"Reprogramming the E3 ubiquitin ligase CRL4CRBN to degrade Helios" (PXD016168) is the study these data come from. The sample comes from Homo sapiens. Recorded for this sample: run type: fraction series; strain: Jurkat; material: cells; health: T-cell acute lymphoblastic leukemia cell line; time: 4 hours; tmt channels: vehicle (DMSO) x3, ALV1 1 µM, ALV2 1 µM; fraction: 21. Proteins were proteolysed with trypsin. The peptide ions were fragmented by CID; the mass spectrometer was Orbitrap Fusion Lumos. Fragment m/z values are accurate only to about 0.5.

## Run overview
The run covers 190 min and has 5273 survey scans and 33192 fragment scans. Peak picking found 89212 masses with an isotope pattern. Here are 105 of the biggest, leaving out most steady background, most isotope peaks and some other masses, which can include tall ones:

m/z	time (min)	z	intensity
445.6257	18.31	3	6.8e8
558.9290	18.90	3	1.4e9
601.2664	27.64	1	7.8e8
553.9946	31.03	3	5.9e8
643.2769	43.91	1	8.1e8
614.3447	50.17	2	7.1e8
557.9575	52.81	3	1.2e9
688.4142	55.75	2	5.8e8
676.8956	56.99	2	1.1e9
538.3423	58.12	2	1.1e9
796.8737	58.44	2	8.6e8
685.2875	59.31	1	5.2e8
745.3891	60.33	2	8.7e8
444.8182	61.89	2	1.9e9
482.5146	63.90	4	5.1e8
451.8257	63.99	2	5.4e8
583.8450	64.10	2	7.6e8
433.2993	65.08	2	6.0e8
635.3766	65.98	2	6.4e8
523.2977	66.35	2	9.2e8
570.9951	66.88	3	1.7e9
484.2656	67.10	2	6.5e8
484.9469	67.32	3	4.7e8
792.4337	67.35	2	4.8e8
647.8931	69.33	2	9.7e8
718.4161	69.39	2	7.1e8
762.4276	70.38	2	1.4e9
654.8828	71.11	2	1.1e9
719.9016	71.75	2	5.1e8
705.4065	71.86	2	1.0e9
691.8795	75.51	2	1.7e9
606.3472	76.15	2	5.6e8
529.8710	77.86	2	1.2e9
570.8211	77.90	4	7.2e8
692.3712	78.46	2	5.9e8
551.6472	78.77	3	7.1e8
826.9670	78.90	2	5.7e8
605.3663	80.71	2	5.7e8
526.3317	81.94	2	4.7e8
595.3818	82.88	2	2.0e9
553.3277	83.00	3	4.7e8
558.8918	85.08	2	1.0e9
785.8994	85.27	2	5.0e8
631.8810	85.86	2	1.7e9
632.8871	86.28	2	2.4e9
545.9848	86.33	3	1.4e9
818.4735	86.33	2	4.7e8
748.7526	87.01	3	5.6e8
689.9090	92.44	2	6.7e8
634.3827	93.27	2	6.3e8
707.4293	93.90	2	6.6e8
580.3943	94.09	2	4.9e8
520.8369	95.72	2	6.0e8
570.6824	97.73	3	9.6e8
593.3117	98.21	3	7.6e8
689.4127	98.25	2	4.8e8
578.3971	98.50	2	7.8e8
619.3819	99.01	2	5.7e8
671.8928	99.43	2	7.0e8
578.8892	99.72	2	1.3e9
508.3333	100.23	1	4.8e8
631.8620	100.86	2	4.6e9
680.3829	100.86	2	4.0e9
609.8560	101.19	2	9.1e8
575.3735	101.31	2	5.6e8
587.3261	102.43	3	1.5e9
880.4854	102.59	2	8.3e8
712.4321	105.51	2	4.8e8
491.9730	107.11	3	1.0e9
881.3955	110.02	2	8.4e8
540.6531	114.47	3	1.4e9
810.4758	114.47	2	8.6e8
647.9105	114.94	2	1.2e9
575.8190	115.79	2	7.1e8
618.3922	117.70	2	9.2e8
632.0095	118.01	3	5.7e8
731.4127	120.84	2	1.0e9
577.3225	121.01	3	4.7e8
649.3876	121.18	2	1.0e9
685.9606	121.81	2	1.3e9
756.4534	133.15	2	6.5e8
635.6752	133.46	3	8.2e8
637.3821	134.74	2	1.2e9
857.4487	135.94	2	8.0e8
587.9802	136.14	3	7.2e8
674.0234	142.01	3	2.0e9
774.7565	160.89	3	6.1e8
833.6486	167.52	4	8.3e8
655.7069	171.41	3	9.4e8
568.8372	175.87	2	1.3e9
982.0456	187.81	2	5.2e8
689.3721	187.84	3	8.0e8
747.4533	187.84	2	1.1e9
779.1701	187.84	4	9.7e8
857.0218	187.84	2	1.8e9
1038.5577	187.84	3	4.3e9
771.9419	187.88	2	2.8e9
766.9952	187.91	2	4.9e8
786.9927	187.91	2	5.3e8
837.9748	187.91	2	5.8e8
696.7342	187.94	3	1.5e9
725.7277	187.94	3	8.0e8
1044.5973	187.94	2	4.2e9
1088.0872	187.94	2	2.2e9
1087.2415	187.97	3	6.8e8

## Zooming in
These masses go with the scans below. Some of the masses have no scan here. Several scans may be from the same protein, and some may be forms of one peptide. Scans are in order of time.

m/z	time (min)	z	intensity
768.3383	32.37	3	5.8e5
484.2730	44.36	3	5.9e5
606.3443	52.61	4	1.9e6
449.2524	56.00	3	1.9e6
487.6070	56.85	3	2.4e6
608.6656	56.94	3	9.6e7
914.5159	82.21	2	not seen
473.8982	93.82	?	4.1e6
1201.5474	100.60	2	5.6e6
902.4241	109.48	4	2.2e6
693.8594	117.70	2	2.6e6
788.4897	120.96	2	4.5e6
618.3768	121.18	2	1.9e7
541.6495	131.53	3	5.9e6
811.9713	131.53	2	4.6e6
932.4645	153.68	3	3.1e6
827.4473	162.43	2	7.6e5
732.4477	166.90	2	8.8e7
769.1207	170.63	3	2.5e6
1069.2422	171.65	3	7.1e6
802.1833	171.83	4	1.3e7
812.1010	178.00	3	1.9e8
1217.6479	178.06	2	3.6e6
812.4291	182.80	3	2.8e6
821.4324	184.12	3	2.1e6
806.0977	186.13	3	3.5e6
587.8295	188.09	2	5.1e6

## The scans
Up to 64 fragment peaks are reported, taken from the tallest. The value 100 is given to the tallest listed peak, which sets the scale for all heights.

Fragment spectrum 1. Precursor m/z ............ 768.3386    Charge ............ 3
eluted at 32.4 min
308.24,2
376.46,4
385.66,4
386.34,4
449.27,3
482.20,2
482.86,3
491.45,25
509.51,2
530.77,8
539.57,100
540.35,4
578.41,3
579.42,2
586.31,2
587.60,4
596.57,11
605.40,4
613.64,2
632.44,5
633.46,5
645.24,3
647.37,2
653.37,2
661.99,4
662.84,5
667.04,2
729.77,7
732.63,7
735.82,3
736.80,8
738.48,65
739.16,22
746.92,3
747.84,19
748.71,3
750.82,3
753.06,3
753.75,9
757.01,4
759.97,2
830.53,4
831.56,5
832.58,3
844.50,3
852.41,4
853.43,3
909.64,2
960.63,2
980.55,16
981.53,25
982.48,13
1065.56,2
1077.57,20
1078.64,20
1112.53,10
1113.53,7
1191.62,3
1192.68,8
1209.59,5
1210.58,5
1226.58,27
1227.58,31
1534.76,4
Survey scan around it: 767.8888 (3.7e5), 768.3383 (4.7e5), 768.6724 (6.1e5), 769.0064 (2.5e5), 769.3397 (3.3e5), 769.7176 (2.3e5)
ID: [TMT6plex]-C[Carbamidomethyl]TSC[Carbamidomethyl]NEMNPPLPSHC[Carbamidomethyl]NR
Confidence: 99%
Protein: E3 ubiquitin-protein ligase Mdm2 (MDM2, Q00987)
Peak labels: y3 449.27, y9^2+ 539.57, b3 578.41, y4 586.31, y10^2+ 596.57, y11^2+ 661.99, b4 738.48, b5 852.41, y8 980.55, b6 981.53, b6 13C 982.48, y9 1077.57, b7 1112.53, b7 13C 1113.53, y10 1191.62, b8-NH3 1209.59, b8 1226.58

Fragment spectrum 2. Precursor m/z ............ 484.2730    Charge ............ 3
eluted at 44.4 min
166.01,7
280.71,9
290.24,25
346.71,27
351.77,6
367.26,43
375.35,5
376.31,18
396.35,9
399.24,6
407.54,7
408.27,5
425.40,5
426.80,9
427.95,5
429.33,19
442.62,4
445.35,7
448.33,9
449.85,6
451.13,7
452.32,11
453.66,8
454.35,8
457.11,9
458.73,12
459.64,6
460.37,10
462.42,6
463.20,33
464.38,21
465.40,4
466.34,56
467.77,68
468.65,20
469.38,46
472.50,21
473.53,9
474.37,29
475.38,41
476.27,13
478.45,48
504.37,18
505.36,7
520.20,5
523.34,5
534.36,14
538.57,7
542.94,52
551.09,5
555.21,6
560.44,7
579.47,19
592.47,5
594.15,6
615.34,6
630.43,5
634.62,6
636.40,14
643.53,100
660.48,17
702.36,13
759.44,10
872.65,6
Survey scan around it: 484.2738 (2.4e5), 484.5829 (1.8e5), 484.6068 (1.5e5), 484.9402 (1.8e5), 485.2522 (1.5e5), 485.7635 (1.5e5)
ID: [TMT6plex]-HPDLVRPLQM[Oxidation]
Confidence: 99%
Protein: Constitutive coactivator of peroxisome proliferator-activated receptor gamma (FAM120B, Q96EK7)
Peak labels: b3^2+ 290.24, b4^2+ 346.71, b1 367.26, b5^2+ 396.35, b6^2+ 474.37, precursor-H2O^3+ 478.45, y4 504.37, y4 13C 505.36, y9^2+ 542.94, b3 or b8^2+ 579.47, b9^2+ 643.53, y5 660.48, y6 759.44, y7 872.65

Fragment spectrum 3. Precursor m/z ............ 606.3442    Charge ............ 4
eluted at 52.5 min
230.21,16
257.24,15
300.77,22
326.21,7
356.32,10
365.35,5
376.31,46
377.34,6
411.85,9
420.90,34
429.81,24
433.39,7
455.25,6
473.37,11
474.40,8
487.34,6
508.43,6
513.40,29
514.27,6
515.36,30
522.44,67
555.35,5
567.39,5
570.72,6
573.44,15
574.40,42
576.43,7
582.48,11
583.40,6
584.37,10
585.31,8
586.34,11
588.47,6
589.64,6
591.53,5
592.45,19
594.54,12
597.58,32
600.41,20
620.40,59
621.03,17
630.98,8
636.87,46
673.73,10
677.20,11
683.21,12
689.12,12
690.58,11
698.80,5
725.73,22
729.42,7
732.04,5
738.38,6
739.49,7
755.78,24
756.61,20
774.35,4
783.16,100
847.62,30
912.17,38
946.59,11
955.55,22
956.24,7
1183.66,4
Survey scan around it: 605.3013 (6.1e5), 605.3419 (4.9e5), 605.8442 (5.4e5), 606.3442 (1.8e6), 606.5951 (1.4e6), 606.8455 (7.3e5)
ID: [TMT6plex]-VADNGK[TMT6plex]PVPLDEESHK[TMT6plex]
Confidence: 99%
Protein: Pleiotropic regulator 1 (PLRG1, O43660)
Peak labels: y2^2+ 257.24, y3^2+ 300.77, y4^2+ 365.35, y1 376.31, y1 13C 377.34, y5^2+ 429.81, y2 513.40, y2 13C 514.27, b3 515.36, b6^2+ 522.44, y3-H2O 582.48, y8^2+ 592.45, y3 600.41, b8^2+ 620.40, y13^3+ 636.87, b15^3+ 683.21, y10^2+ 690.58, b10^2+ 725.73, y4 729.42, b11^2+ 783.16, b12^2+ 847.62, b13^2+ 912.17, b14^2+ or y6-H2O 955.55, y8 1183.66

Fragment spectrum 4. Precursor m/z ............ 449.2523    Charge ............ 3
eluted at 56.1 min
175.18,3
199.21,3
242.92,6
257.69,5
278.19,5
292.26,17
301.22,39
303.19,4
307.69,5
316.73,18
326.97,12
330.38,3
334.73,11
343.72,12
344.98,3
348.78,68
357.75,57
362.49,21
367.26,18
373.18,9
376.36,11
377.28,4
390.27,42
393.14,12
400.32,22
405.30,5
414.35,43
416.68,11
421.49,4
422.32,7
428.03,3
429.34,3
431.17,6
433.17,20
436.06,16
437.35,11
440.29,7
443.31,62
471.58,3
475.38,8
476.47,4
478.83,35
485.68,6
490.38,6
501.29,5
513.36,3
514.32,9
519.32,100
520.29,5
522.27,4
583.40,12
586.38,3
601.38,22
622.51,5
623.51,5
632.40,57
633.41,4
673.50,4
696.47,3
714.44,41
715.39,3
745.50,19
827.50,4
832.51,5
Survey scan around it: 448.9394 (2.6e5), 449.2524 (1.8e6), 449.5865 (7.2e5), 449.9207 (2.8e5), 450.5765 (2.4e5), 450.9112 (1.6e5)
ID: [TMT6plex]-HFSLLESQR
Confidence: 99%
Protein: Cytosolic iron-sulfur assembly component 3 (CIAO3, Q9H6Q4)
Peak labels: y1 175.18, b2^2+ 257.69, b3^2+ 301.22, y2 303.19, y5^2+ 316.73, b4-H2O^2+ 348.78, b4^2+ 357.75, b1 367.26, y6^2+ or y3-NH3 373.18, y3 390.27, b5^2+ 414.35, y7^2+ 416.68, precursor-H2O^3+ 443.31, b6^2+ 478.83, y8^2+ 490.38, y4-H2O 501.29, b2 514.32, y4 519.32, y4 13C 520.29, b3-H2O 583.40, b8^2+ 586.38, b3 601.38, y5 632.40, y5 13C 633.41, b4-H2O 696.47, b4 714.44, b4 13C 715.39, y6 745.50, b5 827.50, y7 832.51

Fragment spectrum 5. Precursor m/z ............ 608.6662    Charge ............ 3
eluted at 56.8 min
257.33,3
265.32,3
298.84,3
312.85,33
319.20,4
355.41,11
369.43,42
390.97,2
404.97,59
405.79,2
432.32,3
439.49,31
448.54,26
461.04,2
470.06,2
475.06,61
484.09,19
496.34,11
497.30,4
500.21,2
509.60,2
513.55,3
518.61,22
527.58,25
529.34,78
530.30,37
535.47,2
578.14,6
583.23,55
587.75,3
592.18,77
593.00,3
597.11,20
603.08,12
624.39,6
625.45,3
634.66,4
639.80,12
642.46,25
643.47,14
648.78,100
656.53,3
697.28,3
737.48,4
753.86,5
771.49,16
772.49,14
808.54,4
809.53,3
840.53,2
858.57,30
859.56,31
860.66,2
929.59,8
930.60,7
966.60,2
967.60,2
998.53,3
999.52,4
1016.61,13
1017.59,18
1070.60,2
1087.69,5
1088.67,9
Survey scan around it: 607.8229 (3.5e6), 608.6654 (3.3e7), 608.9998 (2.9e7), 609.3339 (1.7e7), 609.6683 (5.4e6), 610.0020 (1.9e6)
ID: [TMT6plex]-EHQLASASELPLGSR
Confidence: 99%
Protein: Protein ZNRD2 (ZNRD2, O60232)
Peak labels: y5^2+ 265.32, b3^2+ 312.85, y3 319.20, b4^2+ 369.43, b5^2+ 404.97, y4 432.32, b6^2+ 448.54, b7-H2O^2+ 475.06, b7^2+ 484.09, b2 496.34, b2 13C 497.30, b8-H2O^2+ 518.61, b8^2+ 527.58, y5 529.34, y5 13C 530.30, b9^2+ 592.18, precursor-H2O^3+ 603.08, b3 624.39, b10-H2O^2+ or b10-NH3^2+ 639.80, y6 642.46, b10^2+ 648.78, b4 737.48, y7 771.49, b5 808.54, y8-H2O 840.53, y8 858.57, y9 929.59, b7 966.60, y10-H2O 998.53, y10-NH3 999.52, y10 1016.61, y11-NH3 1070.60, y11 1087.69

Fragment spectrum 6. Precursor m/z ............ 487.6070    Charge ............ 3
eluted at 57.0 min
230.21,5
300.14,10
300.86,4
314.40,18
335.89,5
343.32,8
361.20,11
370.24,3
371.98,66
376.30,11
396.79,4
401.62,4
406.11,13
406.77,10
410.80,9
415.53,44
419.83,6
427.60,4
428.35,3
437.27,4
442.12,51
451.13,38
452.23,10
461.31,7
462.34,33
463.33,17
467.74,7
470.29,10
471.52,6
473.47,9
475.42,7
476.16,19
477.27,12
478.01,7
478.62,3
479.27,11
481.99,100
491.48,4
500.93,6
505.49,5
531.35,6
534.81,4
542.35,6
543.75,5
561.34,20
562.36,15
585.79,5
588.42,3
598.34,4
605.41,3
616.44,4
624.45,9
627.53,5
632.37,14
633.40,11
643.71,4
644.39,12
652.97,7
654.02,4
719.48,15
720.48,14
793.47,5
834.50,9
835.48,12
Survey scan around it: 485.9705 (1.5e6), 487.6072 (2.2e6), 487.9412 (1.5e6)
ID: [TMT6plex]-LFHDSAVTSVR
Confidence: 99%
Protein: DDB1- and CUL4-associated factor 4 (DCAF4, Q8WV16)
Peak labels: b3^2+ 314.40, b1 343.32, y3 361.20, b4^2+ 371.98, b5^2+ 415.53, b6^2+ 451.13, y4 or a2 462.34, precursor-H2O^3+ 481.99, y5 561.34, b3 627.53, y6 632.37, y7 719.48, y8 834.50

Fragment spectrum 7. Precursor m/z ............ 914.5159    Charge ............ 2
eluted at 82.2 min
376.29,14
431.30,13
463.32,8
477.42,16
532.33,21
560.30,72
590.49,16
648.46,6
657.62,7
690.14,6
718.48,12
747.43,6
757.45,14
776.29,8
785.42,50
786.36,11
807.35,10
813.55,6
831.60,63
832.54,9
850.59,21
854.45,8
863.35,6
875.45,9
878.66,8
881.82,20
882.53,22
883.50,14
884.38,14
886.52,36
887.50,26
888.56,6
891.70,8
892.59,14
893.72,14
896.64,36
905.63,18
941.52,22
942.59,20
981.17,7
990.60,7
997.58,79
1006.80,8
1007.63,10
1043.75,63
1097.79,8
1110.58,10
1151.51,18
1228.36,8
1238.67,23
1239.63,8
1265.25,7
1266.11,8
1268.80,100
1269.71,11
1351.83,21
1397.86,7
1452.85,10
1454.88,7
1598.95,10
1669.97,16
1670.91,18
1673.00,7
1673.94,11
ID: [TMT6plex]-GSGEPQPDLQLTK[TMT6plex]
Confidence: 99%
Protein: BRD4-interacting chromatin-remodeling complex-associated protein-like (BICRAL, Q6AI39)
Peak labels: y1 376.29, b3 431.30, y2 477.42, a4 532.33, b4 560.30, y3 590.49, y4 718.48, a6 757.45, b6 785.42, b6 13C 786.36, y5-H2O 813.55, y5 831.60, y5 13C 832.54, b7 882.53, b7 13C 883.50, precursor-H2O^2+ 905.63, b8 997.58, y7 1043.75, b9 1110.58, b10 1238.67, b10 13C 1239.63, y9 1268.80, y9 13C 1269.71, b11 1351.83, y10 1397.86, b12 1452.85, y11 1454.88

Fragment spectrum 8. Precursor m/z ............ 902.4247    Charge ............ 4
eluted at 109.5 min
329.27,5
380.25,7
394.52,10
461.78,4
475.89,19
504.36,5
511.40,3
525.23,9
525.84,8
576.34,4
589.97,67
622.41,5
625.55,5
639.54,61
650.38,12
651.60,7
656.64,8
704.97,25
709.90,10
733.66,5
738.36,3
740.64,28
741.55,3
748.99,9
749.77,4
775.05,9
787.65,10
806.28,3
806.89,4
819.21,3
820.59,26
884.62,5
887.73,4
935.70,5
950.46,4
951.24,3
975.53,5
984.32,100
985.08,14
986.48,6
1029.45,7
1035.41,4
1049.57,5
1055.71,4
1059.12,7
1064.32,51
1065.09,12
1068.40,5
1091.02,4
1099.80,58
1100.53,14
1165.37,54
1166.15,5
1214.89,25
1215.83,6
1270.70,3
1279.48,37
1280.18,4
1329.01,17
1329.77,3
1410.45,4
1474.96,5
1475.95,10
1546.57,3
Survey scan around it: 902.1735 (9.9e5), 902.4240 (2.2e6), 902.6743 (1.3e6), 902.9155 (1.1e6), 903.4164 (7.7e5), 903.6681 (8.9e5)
ID: [TMT6plex]-C[Carbamidomethyl]PYHYVEVMAC[Carbamidomethyl]PSGC[Carbamidomethyl]LNGGGQLQAPDRPSR as its M+1 isotope
Confidence: 70%
Could also be: [TMT6plex]-C[Carbamidomethyl]PYHYVEVMAC[Carbamidomethyl]PSGC[Carbamidomethyl]LN[Deamidated]GGGQLQAPDRPSR, probability 15%
A deamidated peptide is hard to tell from a heavier isotope of the unmodified one.
Protein: Cytosolic iron-sulfur assembly component 3 (CIAO3, Q9H6Q4)
Peak labels for the first candidate: b4^2+ 394.52, b5^2+ 475.89, b6^2+ 525.23, b7^2+ 589.97, a3 622.41, b8^2+ 639.54, b3 650.38, y19^3+ 656.64, b9^2+ 704.97, y20^3+ 709.90, b10^2+ 740.64, b11^2+ 820.59, y18^2+ 935.70, b5 950.46, y19^2+ 984.32, b6 1049.57, y20^2+ 1064.32, y21^2+ 1099.80, y22^2+ 1165.37, y23^2+ 1214.89, y24^2+ 1279.48, y25^2+ 1329.01, y26^2+ 1410.45

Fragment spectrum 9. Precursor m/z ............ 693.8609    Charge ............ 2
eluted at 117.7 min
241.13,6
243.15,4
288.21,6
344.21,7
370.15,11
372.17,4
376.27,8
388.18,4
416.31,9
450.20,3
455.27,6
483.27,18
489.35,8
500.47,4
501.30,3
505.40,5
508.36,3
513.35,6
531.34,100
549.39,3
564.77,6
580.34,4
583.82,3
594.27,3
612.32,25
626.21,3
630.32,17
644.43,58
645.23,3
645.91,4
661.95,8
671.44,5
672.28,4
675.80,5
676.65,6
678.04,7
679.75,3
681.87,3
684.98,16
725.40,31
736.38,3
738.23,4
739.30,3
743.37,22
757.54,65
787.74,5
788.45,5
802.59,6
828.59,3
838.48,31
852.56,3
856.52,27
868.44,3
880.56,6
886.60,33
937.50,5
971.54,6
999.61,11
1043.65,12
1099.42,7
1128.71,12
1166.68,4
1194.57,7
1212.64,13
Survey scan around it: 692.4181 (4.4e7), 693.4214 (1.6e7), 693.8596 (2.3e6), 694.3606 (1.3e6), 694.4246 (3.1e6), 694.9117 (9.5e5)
ID: EEELELIDQLR
Confidence: 99%
Protein: DISP complex protein LRCH3 (LRCH3, Q96II8)
Peak labels: b2-H2O 241.13, y2 288.21, b3-H2O 370.15, b3 388.18, y3 416.31, b4-H2O 483.27, y8^2+ 500.47, b4 501.30, y4-H2O 513.35, y4 531.34, b5-H2O 612.32, b5 630.32, y5 644.43, y5 13C 645.23, precursor-H2O^2+ 684.98, b6-H2O 725.40, b6 743.37, y6 757.54, b7-H2O 838.48, b7 856.52, y7-H2O 868.44, y7 886.60, b8 971.54, y8 999.61, b9 1099.42, y9 1128.71, b10-H2O 1194.57, b10 1212.64

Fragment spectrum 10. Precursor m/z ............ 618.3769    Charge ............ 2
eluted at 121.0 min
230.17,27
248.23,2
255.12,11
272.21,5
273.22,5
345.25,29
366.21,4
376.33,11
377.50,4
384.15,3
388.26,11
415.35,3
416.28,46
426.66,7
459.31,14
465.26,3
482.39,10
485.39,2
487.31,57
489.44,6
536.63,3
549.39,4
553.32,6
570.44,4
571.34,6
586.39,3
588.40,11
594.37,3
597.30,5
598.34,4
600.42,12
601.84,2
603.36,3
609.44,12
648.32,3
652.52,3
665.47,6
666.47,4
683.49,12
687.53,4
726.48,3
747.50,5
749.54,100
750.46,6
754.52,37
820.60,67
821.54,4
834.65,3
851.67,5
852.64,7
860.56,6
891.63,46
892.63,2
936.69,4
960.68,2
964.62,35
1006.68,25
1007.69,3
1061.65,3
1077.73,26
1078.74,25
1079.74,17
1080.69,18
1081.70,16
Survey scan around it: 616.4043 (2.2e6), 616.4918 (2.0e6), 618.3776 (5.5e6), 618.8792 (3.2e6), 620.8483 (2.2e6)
ID: [TMT6plex]-WAPVAPLPR
Confidence: 99%
Protein: Kelch repeat and BTB domain-containing protein 11 (KBTBD11, O94819)
Peak labels: y2-NH3 255.12, y2 272.21, a1 388.26, b1 416.28, a2 459.31, y4-NH3 465.26, y4 482.39, b2 487.31, y5 553.32, precursor-H2O^2+ 609.44, y6 652.52, b4-H2O 665.47, b4 683.49, a5 726.48, y7 749.54, y7 13C 750.46, b5 754.52, y8 820.60, y8 13C 821.54, b6 851.67, a7 936.69, b7 964.62, b8 1061.65

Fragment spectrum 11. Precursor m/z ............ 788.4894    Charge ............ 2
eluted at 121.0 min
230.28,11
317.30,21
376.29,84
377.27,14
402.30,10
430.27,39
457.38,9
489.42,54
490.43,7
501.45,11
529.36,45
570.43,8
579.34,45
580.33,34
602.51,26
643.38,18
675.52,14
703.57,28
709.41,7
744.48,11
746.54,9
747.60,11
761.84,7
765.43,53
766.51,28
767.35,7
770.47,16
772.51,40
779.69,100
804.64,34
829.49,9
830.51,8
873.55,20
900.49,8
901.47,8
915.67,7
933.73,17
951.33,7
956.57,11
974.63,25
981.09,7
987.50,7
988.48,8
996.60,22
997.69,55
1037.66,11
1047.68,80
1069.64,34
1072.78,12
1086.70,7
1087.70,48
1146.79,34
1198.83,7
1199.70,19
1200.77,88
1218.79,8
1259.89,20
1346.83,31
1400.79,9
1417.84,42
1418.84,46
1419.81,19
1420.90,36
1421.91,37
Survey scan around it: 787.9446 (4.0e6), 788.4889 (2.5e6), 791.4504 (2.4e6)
ID: [TMT6plex]-SLVNETTLIK[TMT6plex]
Confidence: 99%
Protein: Ral GTPase-activating protein subunit beta (RALGAPB, Q86X10)
Peak labels: b1 317.30, y1 376.29, y1 13C 377.27, a2 402.30, b2 430.27, y2 489.42, y2 13C 490.43, a3 501.45, b3 529.36, y3 602.51, b4 643.38, y4 703.57, a5 744.48, b5 772.51, precursor-H2O^2+ 779.69, y5 804.64, b6 873.55, y6-H2O 915.67, y6 933.73, b7-H2O 956.57, b7 974.63, y7 1047.68, b8-H2O 1069.64, b8 1087.70, y8 1146.79, b9 1200.77, y9 1259.89

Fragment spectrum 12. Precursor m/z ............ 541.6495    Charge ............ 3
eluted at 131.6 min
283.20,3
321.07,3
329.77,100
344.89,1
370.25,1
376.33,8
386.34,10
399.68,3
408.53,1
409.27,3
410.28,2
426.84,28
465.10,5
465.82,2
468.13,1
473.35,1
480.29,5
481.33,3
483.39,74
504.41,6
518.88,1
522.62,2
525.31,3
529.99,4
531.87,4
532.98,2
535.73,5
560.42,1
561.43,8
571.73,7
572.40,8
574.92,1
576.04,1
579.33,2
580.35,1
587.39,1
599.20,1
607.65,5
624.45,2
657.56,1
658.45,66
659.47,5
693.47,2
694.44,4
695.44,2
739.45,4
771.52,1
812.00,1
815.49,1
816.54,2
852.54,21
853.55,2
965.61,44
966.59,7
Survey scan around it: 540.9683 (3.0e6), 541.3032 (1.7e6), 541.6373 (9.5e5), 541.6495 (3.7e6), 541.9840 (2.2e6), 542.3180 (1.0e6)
ID: [TMT6plex]-GMASYLLPGQK[TMT6plex]
Confidence: 99%
Protein: Constitutive coactivator of peroxisome proliferator-activated receptor gamma (FAM120B, Q96EK7)
Peak labels: y4^2+ 329.77, y1 376.33, y5^2+ 386.34, b6^2+ 426.84, b7^2+ 483.39, y2 504.41, b8^2+ 531.87, y3 561.43, b10^2+ 624.45, y4 658.45, y4 13C 659.47, b5 739.45, y5 771.52, b6 852.54, b6 13C 853.55, b7 965.61, b7 13C 966.59

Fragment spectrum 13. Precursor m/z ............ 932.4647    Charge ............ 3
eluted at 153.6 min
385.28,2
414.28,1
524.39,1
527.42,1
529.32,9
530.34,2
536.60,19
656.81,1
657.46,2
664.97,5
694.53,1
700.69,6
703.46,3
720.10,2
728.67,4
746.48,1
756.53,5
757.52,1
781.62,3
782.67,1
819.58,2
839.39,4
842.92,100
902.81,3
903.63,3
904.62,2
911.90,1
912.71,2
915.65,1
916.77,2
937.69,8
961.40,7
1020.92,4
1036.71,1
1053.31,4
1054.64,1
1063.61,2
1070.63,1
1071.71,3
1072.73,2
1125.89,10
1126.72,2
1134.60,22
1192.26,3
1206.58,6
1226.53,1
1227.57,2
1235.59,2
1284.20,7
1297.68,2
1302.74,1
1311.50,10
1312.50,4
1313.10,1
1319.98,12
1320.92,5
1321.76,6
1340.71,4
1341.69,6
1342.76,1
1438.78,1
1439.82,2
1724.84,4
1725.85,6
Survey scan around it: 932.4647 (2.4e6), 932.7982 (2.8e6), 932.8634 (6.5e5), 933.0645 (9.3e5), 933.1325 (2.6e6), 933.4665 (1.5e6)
ID: [TMT6plex]-PSDQVFC[Carbamidomethyl]YNPATDSWSAVRPLR
Confidence: 99%
Protein: Kelch repeat and BTB domain-containing protein 11 (KBTBD11, O94819)
Peak labels: y3 385.28, b3 529.32, b3 13C 530.34, y9^2+ 536.60, b4 657.46, y13^2+ 728.67, b5 756.53, b5 13C 757.52, y7-NH3 781.62, y7-NH3 13C 782.67, b6 903.63, b6 13C 904.62, y17^2+ 1020.92, b7 1063.61, y9 1071.71, y9 13C 1072.73, y19-NH3^2+ 1125.89, b21^2+ 1311.50, b9 1340.71, y12-NH3 1341.69, y12-NH3 13C 1342.76, b13 1724.84

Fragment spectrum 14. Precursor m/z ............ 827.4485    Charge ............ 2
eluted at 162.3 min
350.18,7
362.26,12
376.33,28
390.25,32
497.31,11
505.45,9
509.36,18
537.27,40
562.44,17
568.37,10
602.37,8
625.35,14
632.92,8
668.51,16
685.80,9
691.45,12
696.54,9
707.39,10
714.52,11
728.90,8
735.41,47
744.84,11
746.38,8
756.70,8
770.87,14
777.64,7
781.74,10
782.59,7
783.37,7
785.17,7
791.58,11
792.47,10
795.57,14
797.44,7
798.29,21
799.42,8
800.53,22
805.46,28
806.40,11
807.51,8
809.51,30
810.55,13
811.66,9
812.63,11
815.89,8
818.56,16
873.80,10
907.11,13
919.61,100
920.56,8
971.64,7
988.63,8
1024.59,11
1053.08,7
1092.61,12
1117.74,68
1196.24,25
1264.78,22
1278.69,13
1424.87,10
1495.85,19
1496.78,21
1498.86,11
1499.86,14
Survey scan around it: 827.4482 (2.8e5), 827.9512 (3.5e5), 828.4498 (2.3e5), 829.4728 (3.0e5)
ID: [TMT6plex]-C[Carbamidomethyl]FPTPPYWK[TMT6plex]
Confidence: 95%
Protein: Ral GTPase-activating protein subunit beta (RALGAPB, Q86X10)
Peak labels: a1 362.26, y1 376.33, b1 390.25, a2 509.36, b2 537.27, y2 562.44, y8^2+ 632.92, y3-H2O or a4 707.39, b4 735.41, y4-NH3 805.46, y4-NH3 13C 806.40, precursor-H2O^2+ 818.56, y5 919.61, y5 13C 920.56, b7 1092.61, y7 1117.74, y8 1264.78, b8 1278.69

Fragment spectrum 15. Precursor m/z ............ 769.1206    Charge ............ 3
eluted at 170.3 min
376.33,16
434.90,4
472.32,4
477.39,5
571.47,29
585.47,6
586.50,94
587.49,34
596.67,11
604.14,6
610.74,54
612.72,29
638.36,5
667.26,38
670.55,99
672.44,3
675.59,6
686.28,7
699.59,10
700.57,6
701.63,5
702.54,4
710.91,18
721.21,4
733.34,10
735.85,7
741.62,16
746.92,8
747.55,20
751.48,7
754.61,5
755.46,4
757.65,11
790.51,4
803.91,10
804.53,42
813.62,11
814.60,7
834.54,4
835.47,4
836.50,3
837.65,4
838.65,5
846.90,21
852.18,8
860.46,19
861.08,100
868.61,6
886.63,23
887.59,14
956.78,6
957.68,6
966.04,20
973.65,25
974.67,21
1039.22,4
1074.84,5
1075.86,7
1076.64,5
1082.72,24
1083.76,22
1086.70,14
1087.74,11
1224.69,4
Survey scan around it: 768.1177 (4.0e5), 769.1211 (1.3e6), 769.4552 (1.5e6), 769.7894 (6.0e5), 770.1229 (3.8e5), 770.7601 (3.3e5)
ID: [TMT6plex]-NQLSTLPVHLC[Carbamidomethyl]NLPLK[TMT6plex]
Confidence: 99%
Protein: DISP complex protein LRCH3 (LRCH3, Q96II8)
Peak labels: y1 376.33, b2 472.32, b3 585.47, y3 586.50, y3 13C 587.49, b9^2+ 610.74, y8^2+ 612.72, b10^2+ 667.26, b4 672.44, y4 699.59, y4 13C 700.57, y10^2+ 710.91, b11^2+ 746.92, b12^2+ 803.91, y5 813.62, y5 13C 814.60, b13^2+ 860.46, b6-H2O 868.61, b6 886.63, b6 13C 887.59, b15^2+ 966.04, y6 973.65, b8 1082.72, y7 1086.70, y7 13C 1087.74

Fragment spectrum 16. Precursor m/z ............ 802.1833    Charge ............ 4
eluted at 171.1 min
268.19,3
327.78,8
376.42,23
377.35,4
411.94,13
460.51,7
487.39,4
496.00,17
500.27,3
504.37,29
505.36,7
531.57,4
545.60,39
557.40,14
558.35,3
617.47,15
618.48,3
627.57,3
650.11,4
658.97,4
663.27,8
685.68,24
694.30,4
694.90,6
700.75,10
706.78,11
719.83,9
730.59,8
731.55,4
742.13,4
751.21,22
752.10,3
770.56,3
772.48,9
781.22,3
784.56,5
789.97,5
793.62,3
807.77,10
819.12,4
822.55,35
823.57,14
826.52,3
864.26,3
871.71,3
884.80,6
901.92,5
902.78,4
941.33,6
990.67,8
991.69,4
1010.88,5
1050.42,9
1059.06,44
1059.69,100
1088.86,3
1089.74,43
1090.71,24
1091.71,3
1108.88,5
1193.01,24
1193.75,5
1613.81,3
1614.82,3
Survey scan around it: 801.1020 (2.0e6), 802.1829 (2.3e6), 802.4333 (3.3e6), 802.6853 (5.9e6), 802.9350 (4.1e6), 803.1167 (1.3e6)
ID: [TMT6plex]-AAQGPPAPAVPPNTDVMAC[Carbamidomethyl]TQTALLQK[TMT6plex]
Confidence: 99%
Protein: Protein ZNRD2 (ZNRD2, O60232)
Peak labels: y1 376.42, y1 13C 377.35, b7^2+ 411.94, y2-NH3 487.39, b9^2+ 496.00, b3 500.27, y2 504.37, y2 13C 505.36, b10^2+ 545.60, b4 557.40, b4 13C 558.35, y3 617.47, y3 13C 618.48, y4 730.59, y4 13C 731.55, y5-NH3 784.56, b15^2+ 807.77, b7 822.55, b7 13C 823.57, b9 990.67, b9 13C 991.69, y16^2+ 1010.88, y17-H2O^2+ or y17-NH3^2+ 1050.42, y17^2+ 1059.06, b20^2+ 1088.86, b10 1089.74, b10 13C 1090.71, y18^2+ 1108.88, y20^2+ 1193.01, b15 1613.81, b15 13C 1614.82

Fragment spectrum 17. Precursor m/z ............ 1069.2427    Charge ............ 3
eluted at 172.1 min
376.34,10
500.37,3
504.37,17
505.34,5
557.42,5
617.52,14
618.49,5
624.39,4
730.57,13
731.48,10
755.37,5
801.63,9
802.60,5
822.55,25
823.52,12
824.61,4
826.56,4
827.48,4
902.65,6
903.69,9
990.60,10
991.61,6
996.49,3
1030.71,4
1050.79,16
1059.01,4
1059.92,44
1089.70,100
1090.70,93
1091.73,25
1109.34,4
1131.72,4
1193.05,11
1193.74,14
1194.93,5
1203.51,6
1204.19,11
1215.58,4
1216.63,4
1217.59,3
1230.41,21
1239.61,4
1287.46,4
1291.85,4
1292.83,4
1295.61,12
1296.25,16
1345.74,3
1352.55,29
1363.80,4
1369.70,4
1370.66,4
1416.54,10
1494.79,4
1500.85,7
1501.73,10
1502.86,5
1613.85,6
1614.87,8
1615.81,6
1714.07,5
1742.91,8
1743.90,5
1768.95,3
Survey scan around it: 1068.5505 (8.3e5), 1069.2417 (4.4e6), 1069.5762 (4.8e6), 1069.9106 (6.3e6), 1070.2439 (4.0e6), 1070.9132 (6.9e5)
Same neutral mass as scan 16, in a different charge state. Recurring here: that scan's b10, b15, y1, y2, y3, y4, y17^2+ and y20^2+.
ID: [TMT6plex]-AAQGPPAPAVPPNTDVMAC[Carbamidomethyl]TQTALLQK[TMT6plex]
Confidence: 99%
Protein: Protein ZNRD2 (ZNRD2, O60232)
Peak labels: y1 376.34, b3 500.37, y2 504.37, y2 13C 505.34, b4 557.42, y3 617.52, y3 13C 618.49, y4 730.57, y5 801.63, y5 13C 802.60, b7 822.55, b7 13C 823.52, y6 902.65, b9 990.60, b9 13C 991.61, y7 1030.71, y17^2+ 1059.01, b10 1089.70, y8 1131.72, y20^2+ 1193.05, y9 1291.85, y9 13C 1292.83, b24^2+ 1295.61, b15 1613.85

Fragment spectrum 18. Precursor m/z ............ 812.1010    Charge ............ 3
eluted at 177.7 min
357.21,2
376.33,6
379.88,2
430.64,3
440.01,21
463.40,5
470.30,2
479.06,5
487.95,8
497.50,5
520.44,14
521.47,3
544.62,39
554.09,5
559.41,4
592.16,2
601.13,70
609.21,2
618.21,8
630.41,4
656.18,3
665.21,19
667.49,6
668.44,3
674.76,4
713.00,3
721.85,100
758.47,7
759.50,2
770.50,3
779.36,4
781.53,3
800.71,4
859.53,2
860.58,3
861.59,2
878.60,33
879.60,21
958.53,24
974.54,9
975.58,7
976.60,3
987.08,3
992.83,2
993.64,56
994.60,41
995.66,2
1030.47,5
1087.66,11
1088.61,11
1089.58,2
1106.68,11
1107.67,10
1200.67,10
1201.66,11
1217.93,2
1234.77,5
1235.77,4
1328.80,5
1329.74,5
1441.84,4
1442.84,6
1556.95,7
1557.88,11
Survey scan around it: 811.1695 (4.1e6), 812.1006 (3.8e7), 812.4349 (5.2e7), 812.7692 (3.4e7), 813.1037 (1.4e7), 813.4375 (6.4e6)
ID: [TMT6plex]-DDVAQTDLLQIDPNFGSK[TMT6plex]
Confidence: 99%
Protein: Amino acid transporter heavy chain SLC3A2 (SLC3A2, P08195)
Peak labels: y1 376.33, y6^2+ 440.01, y2 463.40, b7^2+ 487.95, y7^2+ 497.50, y3 520.44, y3 13C 521.47, b8^2+ 544.62, y8^2+ 554.09, b3 559.41, b9^2+ 601.13, y9^2+ 618.21, b4 630.41, b10^2+ 665.21, y4 667.49, y4 13C 668.44, b11^2+ 721.85, b5 758.47, b5 13C 759.50, y5 781.53, b6 859.53, y6-H2O 860.58, y6 878.60, y6 13C 879.60, b7 974.54, y7 993.64, y7 13C 994.60, b8 1087.66, y8 1106.68, b9 1200.67, y9 1234.77, y9 13C 1235.77, b10 1328.80, b10 13C 1329.74, b11 1441.84, b12 1556.95, y12-H2O 1557.88

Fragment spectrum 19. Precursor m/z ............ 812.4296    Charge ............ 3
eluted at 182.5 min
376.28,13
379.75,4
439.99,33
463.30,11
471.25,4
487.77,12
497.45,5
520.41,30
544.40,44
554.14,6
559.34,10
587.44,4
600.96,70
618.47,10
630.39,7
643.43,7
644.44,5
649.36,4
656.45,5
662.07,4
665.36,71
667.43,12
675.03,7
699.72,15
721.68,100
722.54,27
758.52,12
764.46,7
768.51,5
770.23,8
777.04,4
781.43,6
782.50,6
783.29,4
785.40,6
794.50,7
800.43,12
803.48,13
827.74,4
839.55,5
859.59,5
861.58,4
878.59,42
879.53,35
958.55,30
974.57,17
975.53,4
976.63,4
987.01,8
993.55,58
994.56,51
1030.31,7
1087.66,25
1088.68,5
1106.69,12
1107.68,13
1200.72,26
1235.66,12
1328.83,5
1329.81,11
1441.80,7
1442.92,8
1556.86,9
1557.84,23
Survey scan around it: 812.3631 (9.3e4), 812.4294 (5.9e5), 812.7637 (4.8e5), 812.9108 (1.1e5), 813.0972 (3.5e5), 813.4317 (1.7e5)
Relative to scan 18, the neutral mass is about 0.99 Da heavier. Recurring here: that scan's y4, y5, y6, y6^2+, y7, y7^2+, y8 and y9^2+.
ID: [TMT6plex]-DDVAQTDLLQ[Deamidated]IDPNFGSK[TMT6plex]
Confidence: 90%
Could also be: [TMT6plex]-DDVAQTDLLQIDPN[Deamidated]FGSK[TMT6plex], probability 5%
These differ only in where the modification sits.
Protein: Amino acid transporter heavy chain SLC3A2 (SLC3A2, P08195)
Peak labels for the first candidate: y1 376.28, y6^2+ 439.99, y2 463.30, b7^2+ 487.77, y7^2+ 497.45, y3 520.41, b8^2+ 544.40, b3 559.34, b9^2+ 600.96, y9^2+ 618.47, b4 630.39, y4-H2O 649.36, b10-H2O^2+ 656.45, b10^2+ 665.36, y4 667.43, y10^2+ 675.03, b11^2+ 721.68, b5 758.52, y5-NH3 764.46, y5 781.43, y13^2+ 839.55, b6 859.59, y6-NH3 861.58, y6 878.59, b15^2+ 958.55, b7 974.57, y7-NH3 976.63, b16^2+ 987.01, y7 993.55, b8 1087.66, y8 1106.69, b9 1200.72, y9 1235.66, b10 1329.81, b11 1442.92, b12 1557.84

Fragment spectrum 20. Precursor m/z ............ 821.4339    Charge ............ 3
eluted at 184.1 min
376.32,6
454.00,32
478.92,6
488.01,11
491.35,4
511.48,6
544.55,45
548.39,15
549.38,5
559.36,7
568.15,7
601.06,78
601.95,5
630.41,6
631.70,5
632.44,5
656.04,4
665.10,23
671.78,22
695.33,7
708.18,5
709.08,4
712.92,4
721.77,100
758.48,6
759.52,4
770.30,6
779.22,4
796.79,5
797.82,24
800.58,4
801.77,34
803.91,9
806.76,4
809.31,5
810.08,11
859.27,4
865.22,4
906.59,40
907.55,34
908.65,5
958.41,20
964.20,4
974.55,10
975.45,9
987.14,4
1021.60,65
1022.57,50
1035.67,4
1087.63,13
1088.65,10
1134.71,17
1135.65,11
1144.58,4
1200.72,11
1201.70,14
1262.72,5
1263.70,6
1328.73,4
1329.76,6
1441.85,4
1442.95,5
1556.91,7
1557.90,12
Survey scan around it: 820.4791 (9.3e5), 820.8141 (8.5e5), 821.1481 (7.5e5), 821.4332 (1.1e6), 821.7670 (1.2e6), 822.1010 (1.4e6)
Against scan 18, this peptide measures about 28.00 Da heavier. Shared peaks include scan 18's b9, b9^2+, b10, b10^2+, b11, b11^2+, b12 and y1. Shifted by that mass, divided by the ion's charge: scan 18's y2 to 491.35, y3 to 548.39, y4 to 695.33, y6 to 906.59, y6^2+ to 454.00.
ID: [TMT6plex]-DDVAQTDLLQIDPNFGS[Formyl]K[TMT6plex]
Confidence: 90%
Protein: Amino acid transporter heavy chain SLC3A2 (SLC3A2, P08195)
Peak labels: y1 376.32, y6^2+ 454.00, b7^2+ 488.01, y2 491.35, y7^2+ 511.48, b8^2+ 544.55, y3 548.39, y3 13C 549.38, b3 559.36, b9^2+ 601.06, b4 630.41, b10-H2O^2+ 656.04, b10^2+ 665.10, y4 695.33, b11^2+ 721.77, b5 758.48, b12^2+ 779.22, y6 906.59, b15^2+ 958.41, b7 974.55, y7 1021.60, y7 13C 1022.57, b8 1087.63, b8 13C 1088.65, y8 1134.71, y8 13C 1135.65, b9 1200.72, y9 1262.72, b10 1328.73, b11 1441.85, b12 1556.91

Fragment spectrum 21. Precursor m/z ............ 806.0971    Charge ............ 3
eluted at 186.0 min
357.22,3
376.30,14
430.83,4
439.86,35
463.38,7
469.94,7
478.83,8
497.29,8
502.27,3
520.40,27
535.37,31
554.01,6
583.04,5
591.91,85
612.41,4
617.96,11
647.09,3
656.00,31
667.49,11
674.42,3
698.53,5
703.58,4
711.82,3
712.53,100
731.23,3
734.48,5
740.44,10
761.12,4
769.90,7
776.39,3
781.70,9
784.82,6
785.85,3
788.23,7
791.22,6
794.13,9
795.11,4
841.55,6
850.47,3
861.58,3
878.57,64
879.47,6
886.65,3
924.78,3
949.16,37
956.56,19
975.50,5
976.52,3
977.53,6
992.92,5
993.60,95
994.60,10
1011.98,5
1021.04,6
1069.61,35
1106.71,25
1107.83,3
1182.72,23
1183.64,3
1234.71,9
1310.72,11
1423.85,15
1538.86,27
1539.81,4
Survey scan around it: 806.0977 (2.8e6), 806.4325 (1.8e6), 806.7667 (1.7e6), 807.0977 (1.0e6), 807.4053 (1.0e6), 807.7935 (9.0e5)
ID: [TMT6plex]-D[Dehydrated]DVAQTDLLQIDPNFGSK[TMT6plex]
Confidence: 45%
Could also be: [TMT6plex]-DD[Dehydrated]VAQTDLLQIDPNFGSK[TMT6plex], probability 45%
These differ only in where the modification sits.
Protein: Amino acid transporter heavy chain SLC3A2 (SLC3A2, P08195)
Peak labels for the first candidate: y1 376.30, y6^2+ 439.86, y2 463.38, y7^2+ 497.29, y3 520.40, b8^2+ 535.37, y8^2+ 554.01, b9-H2O^2+ 583.04, b9^2+ 591.91, b4 612.41, y9^2+ 617.96, b10-H2O^2+ 647.09, b10^2+ 656.00, y4 667.49, y10^2+ 674.42, b11-H2O^2+ 703.58, b11^2+ 712.53, y11^2+ 731.23, b5 740.44, b12-H2O^2+ 761.12, b12^2+ 769.90, y5 781.70, b6 841.55, y6-NH3 861.58, y6 878.57, y6 13C 879.47, b15^2+ 949.16, b7 956.56, y7-H2O 975.50, b16^2+ 977.53, y7 993.60, y7 13C 994.60, b17^2+ 1021.04, b8 1069.61, y8 1106.71, y8 13C 1107.83, b9 1182.72, b9 13C 1183.64, y9 1234.71, b10 1310.72, b11 1423.85, b12 1538.86, b12 13C 1539.81

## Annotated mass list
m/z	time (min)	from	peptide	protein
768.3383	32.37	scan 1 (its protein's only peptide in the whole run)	[TMT6plex]-C[Carbamidomethyl]TSC[Carbamidomethyl]NEMNPPLPSHC[Carbamidomethyl]NR	MDM2 (rests on one peptide)
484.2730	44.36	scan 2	[TMT6plex]-HPDLVRPLQM[Oxidation]	FAM120B
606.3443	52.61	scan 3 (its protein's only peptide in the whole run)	[TMT6plex]-VADNGK[TMT6plex]PVPLDEESHK[TMT6plex]	PLRG1 (rests on one peptide)
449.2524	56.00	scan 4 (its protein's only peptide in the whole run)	[TMT6plex]-HFSLLESQR	CIAO3 (rests on one peptide)
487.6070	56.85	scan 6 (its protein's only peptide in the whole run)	[TMT6plex]-LFHDSAVTSVR	DCAF4 (rests on one peptide)
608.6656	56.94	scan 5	[TMT6plex]-EHQLASASELPLGSR	ZNRD2
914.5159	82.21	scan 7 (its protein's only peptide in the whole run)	[TMT6plex]-GSGEPQPDLQLTK[TMT6plex]	BICRAL (rests on one peptide)
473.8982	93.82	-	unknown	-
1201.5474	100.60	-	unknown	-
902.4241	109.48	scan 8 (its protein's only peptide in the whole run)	[TMT6plex]-C[Carbamidomethyl]PYHYVEVMAC[Carbamidomethyl]PSGC[Carbamidomethyl]LNGGGQLQAPDRPSR as its M+1 isotope (uncertain)	CIAO3 (rests on one peptide)
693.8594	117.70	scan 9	EEELELIDQLR	LRCH3
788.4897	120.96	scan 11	[TMT6plex]-SLVNETTLIK[TMT6plex]	RALGAPB
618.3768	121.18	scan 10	[TMT6plex]-WAPVAPLPR	KBTBD11
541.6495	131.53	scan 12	[TMT6plex]-GMASYLLPGQK[TMT6plex]	FAM120B
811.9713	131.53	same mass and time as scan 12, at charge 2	[TMT6plex]-GMASYLLPGQK[TMT6plex]	FAM120B
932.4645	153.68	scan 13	[TMT6plex]-PSDQVFC[Carbamidomethyl]YNPATDSWSAVRPLR	KBTBD11
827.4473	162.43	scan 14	[TMT6plex]-C[Carbamidomethyl]FPTPPYWK[TMT6plex]	RALGAPB
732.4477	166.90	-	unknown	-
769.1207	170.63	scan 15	[TMT6plex]-NQLSTLPVHLC[Carbamidomethyl]NLPLK[TMT6plex]	LRCH3
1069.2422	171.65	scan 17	[TMT6plex]-AAQGPPAPAVPPNTDVMAC[Carbamidomethyl]TQTALLQK[TMT6plex]	ZNRD2
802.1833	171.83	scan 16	[TMT6plex]-AAQGPPAPAVPPNTDVMAC[Carbamidomethyl]TQTALLQK[TMT6plex]	ZNRD2
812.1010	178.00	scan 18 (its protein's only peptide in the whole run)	[TMT6plex]-DDVAQTDLLQIDPNFGSK[TMT6plex]	SLC3A2 (rests on one peptide)
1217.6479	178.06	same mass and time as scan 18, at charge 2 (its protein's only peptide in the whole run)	[TMT6plex]-DDVAQTDLLQIDPNFGSK[TMT6plex]	SLC3A2 (rests on one peptide)
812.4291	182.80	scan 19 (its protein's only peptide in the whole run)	[TMT6plex]-DDVAQTDLLQ[Deamidated]IDPNFGSK[TMT6plex] (site uncertain)	SLC3A2 (rests on one peptide)
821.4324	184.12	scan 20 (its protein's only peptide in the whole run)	[TMT6plex]-DDVAQTDLLQIDPNFGS[Formyl]K[TMT6plex]	SLC3A2 (rests on one peptide)
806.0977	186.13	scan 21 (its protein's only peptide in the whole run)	[TMT6plex]-D[Dehydrated]DVAQTDLLQIDPNFGSK[TMT6plex] (site uncertain)	SLC3A2 (rests on one peptide)
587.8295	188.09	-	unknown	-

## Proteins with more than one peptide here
- Scans 2 and 12: 2 peptides of Constitutive coactivator of peroxisome proliferator-activated receptor gamma (FAM120B, Q96EK7). These scans cover residues 300-310 and 660-669 of its 910 residues.
- Scans 4 and 8: 2 peptides of Cytosolic iron-sulfur assembly component 3 (CIAO3, Q9H6Q4). These scans cover residues 159-167 and 385-414 of its 476 residues.
- Scans 5, 16 and 17: 2 peptides of Protein ZNRD2 (ZNRD2, O60232). These scans cover residues 98-112 and 134-160 of its 199 residues.
- Scans 9 and 15: 2 peptides of DISP complex protein LRCH3 (LRCH3, Q96II8). These scans cover residues 138-153 and 653-663 of its 777 residues.
- Scans 10 and 13: 2 peptides of Kelch repeat and BTB domain-containing protein 11 (KBTBD11, O94819). These scans cover residues 378-399 and 435-443 of its 623 residues.
- Scans 11 and 14: 2 peptides of Ral GTPase-activating protein subunit beta (RALGAPB, Q86X10). These scans cover residues 210-218 and 924-933 of its 1494 residues.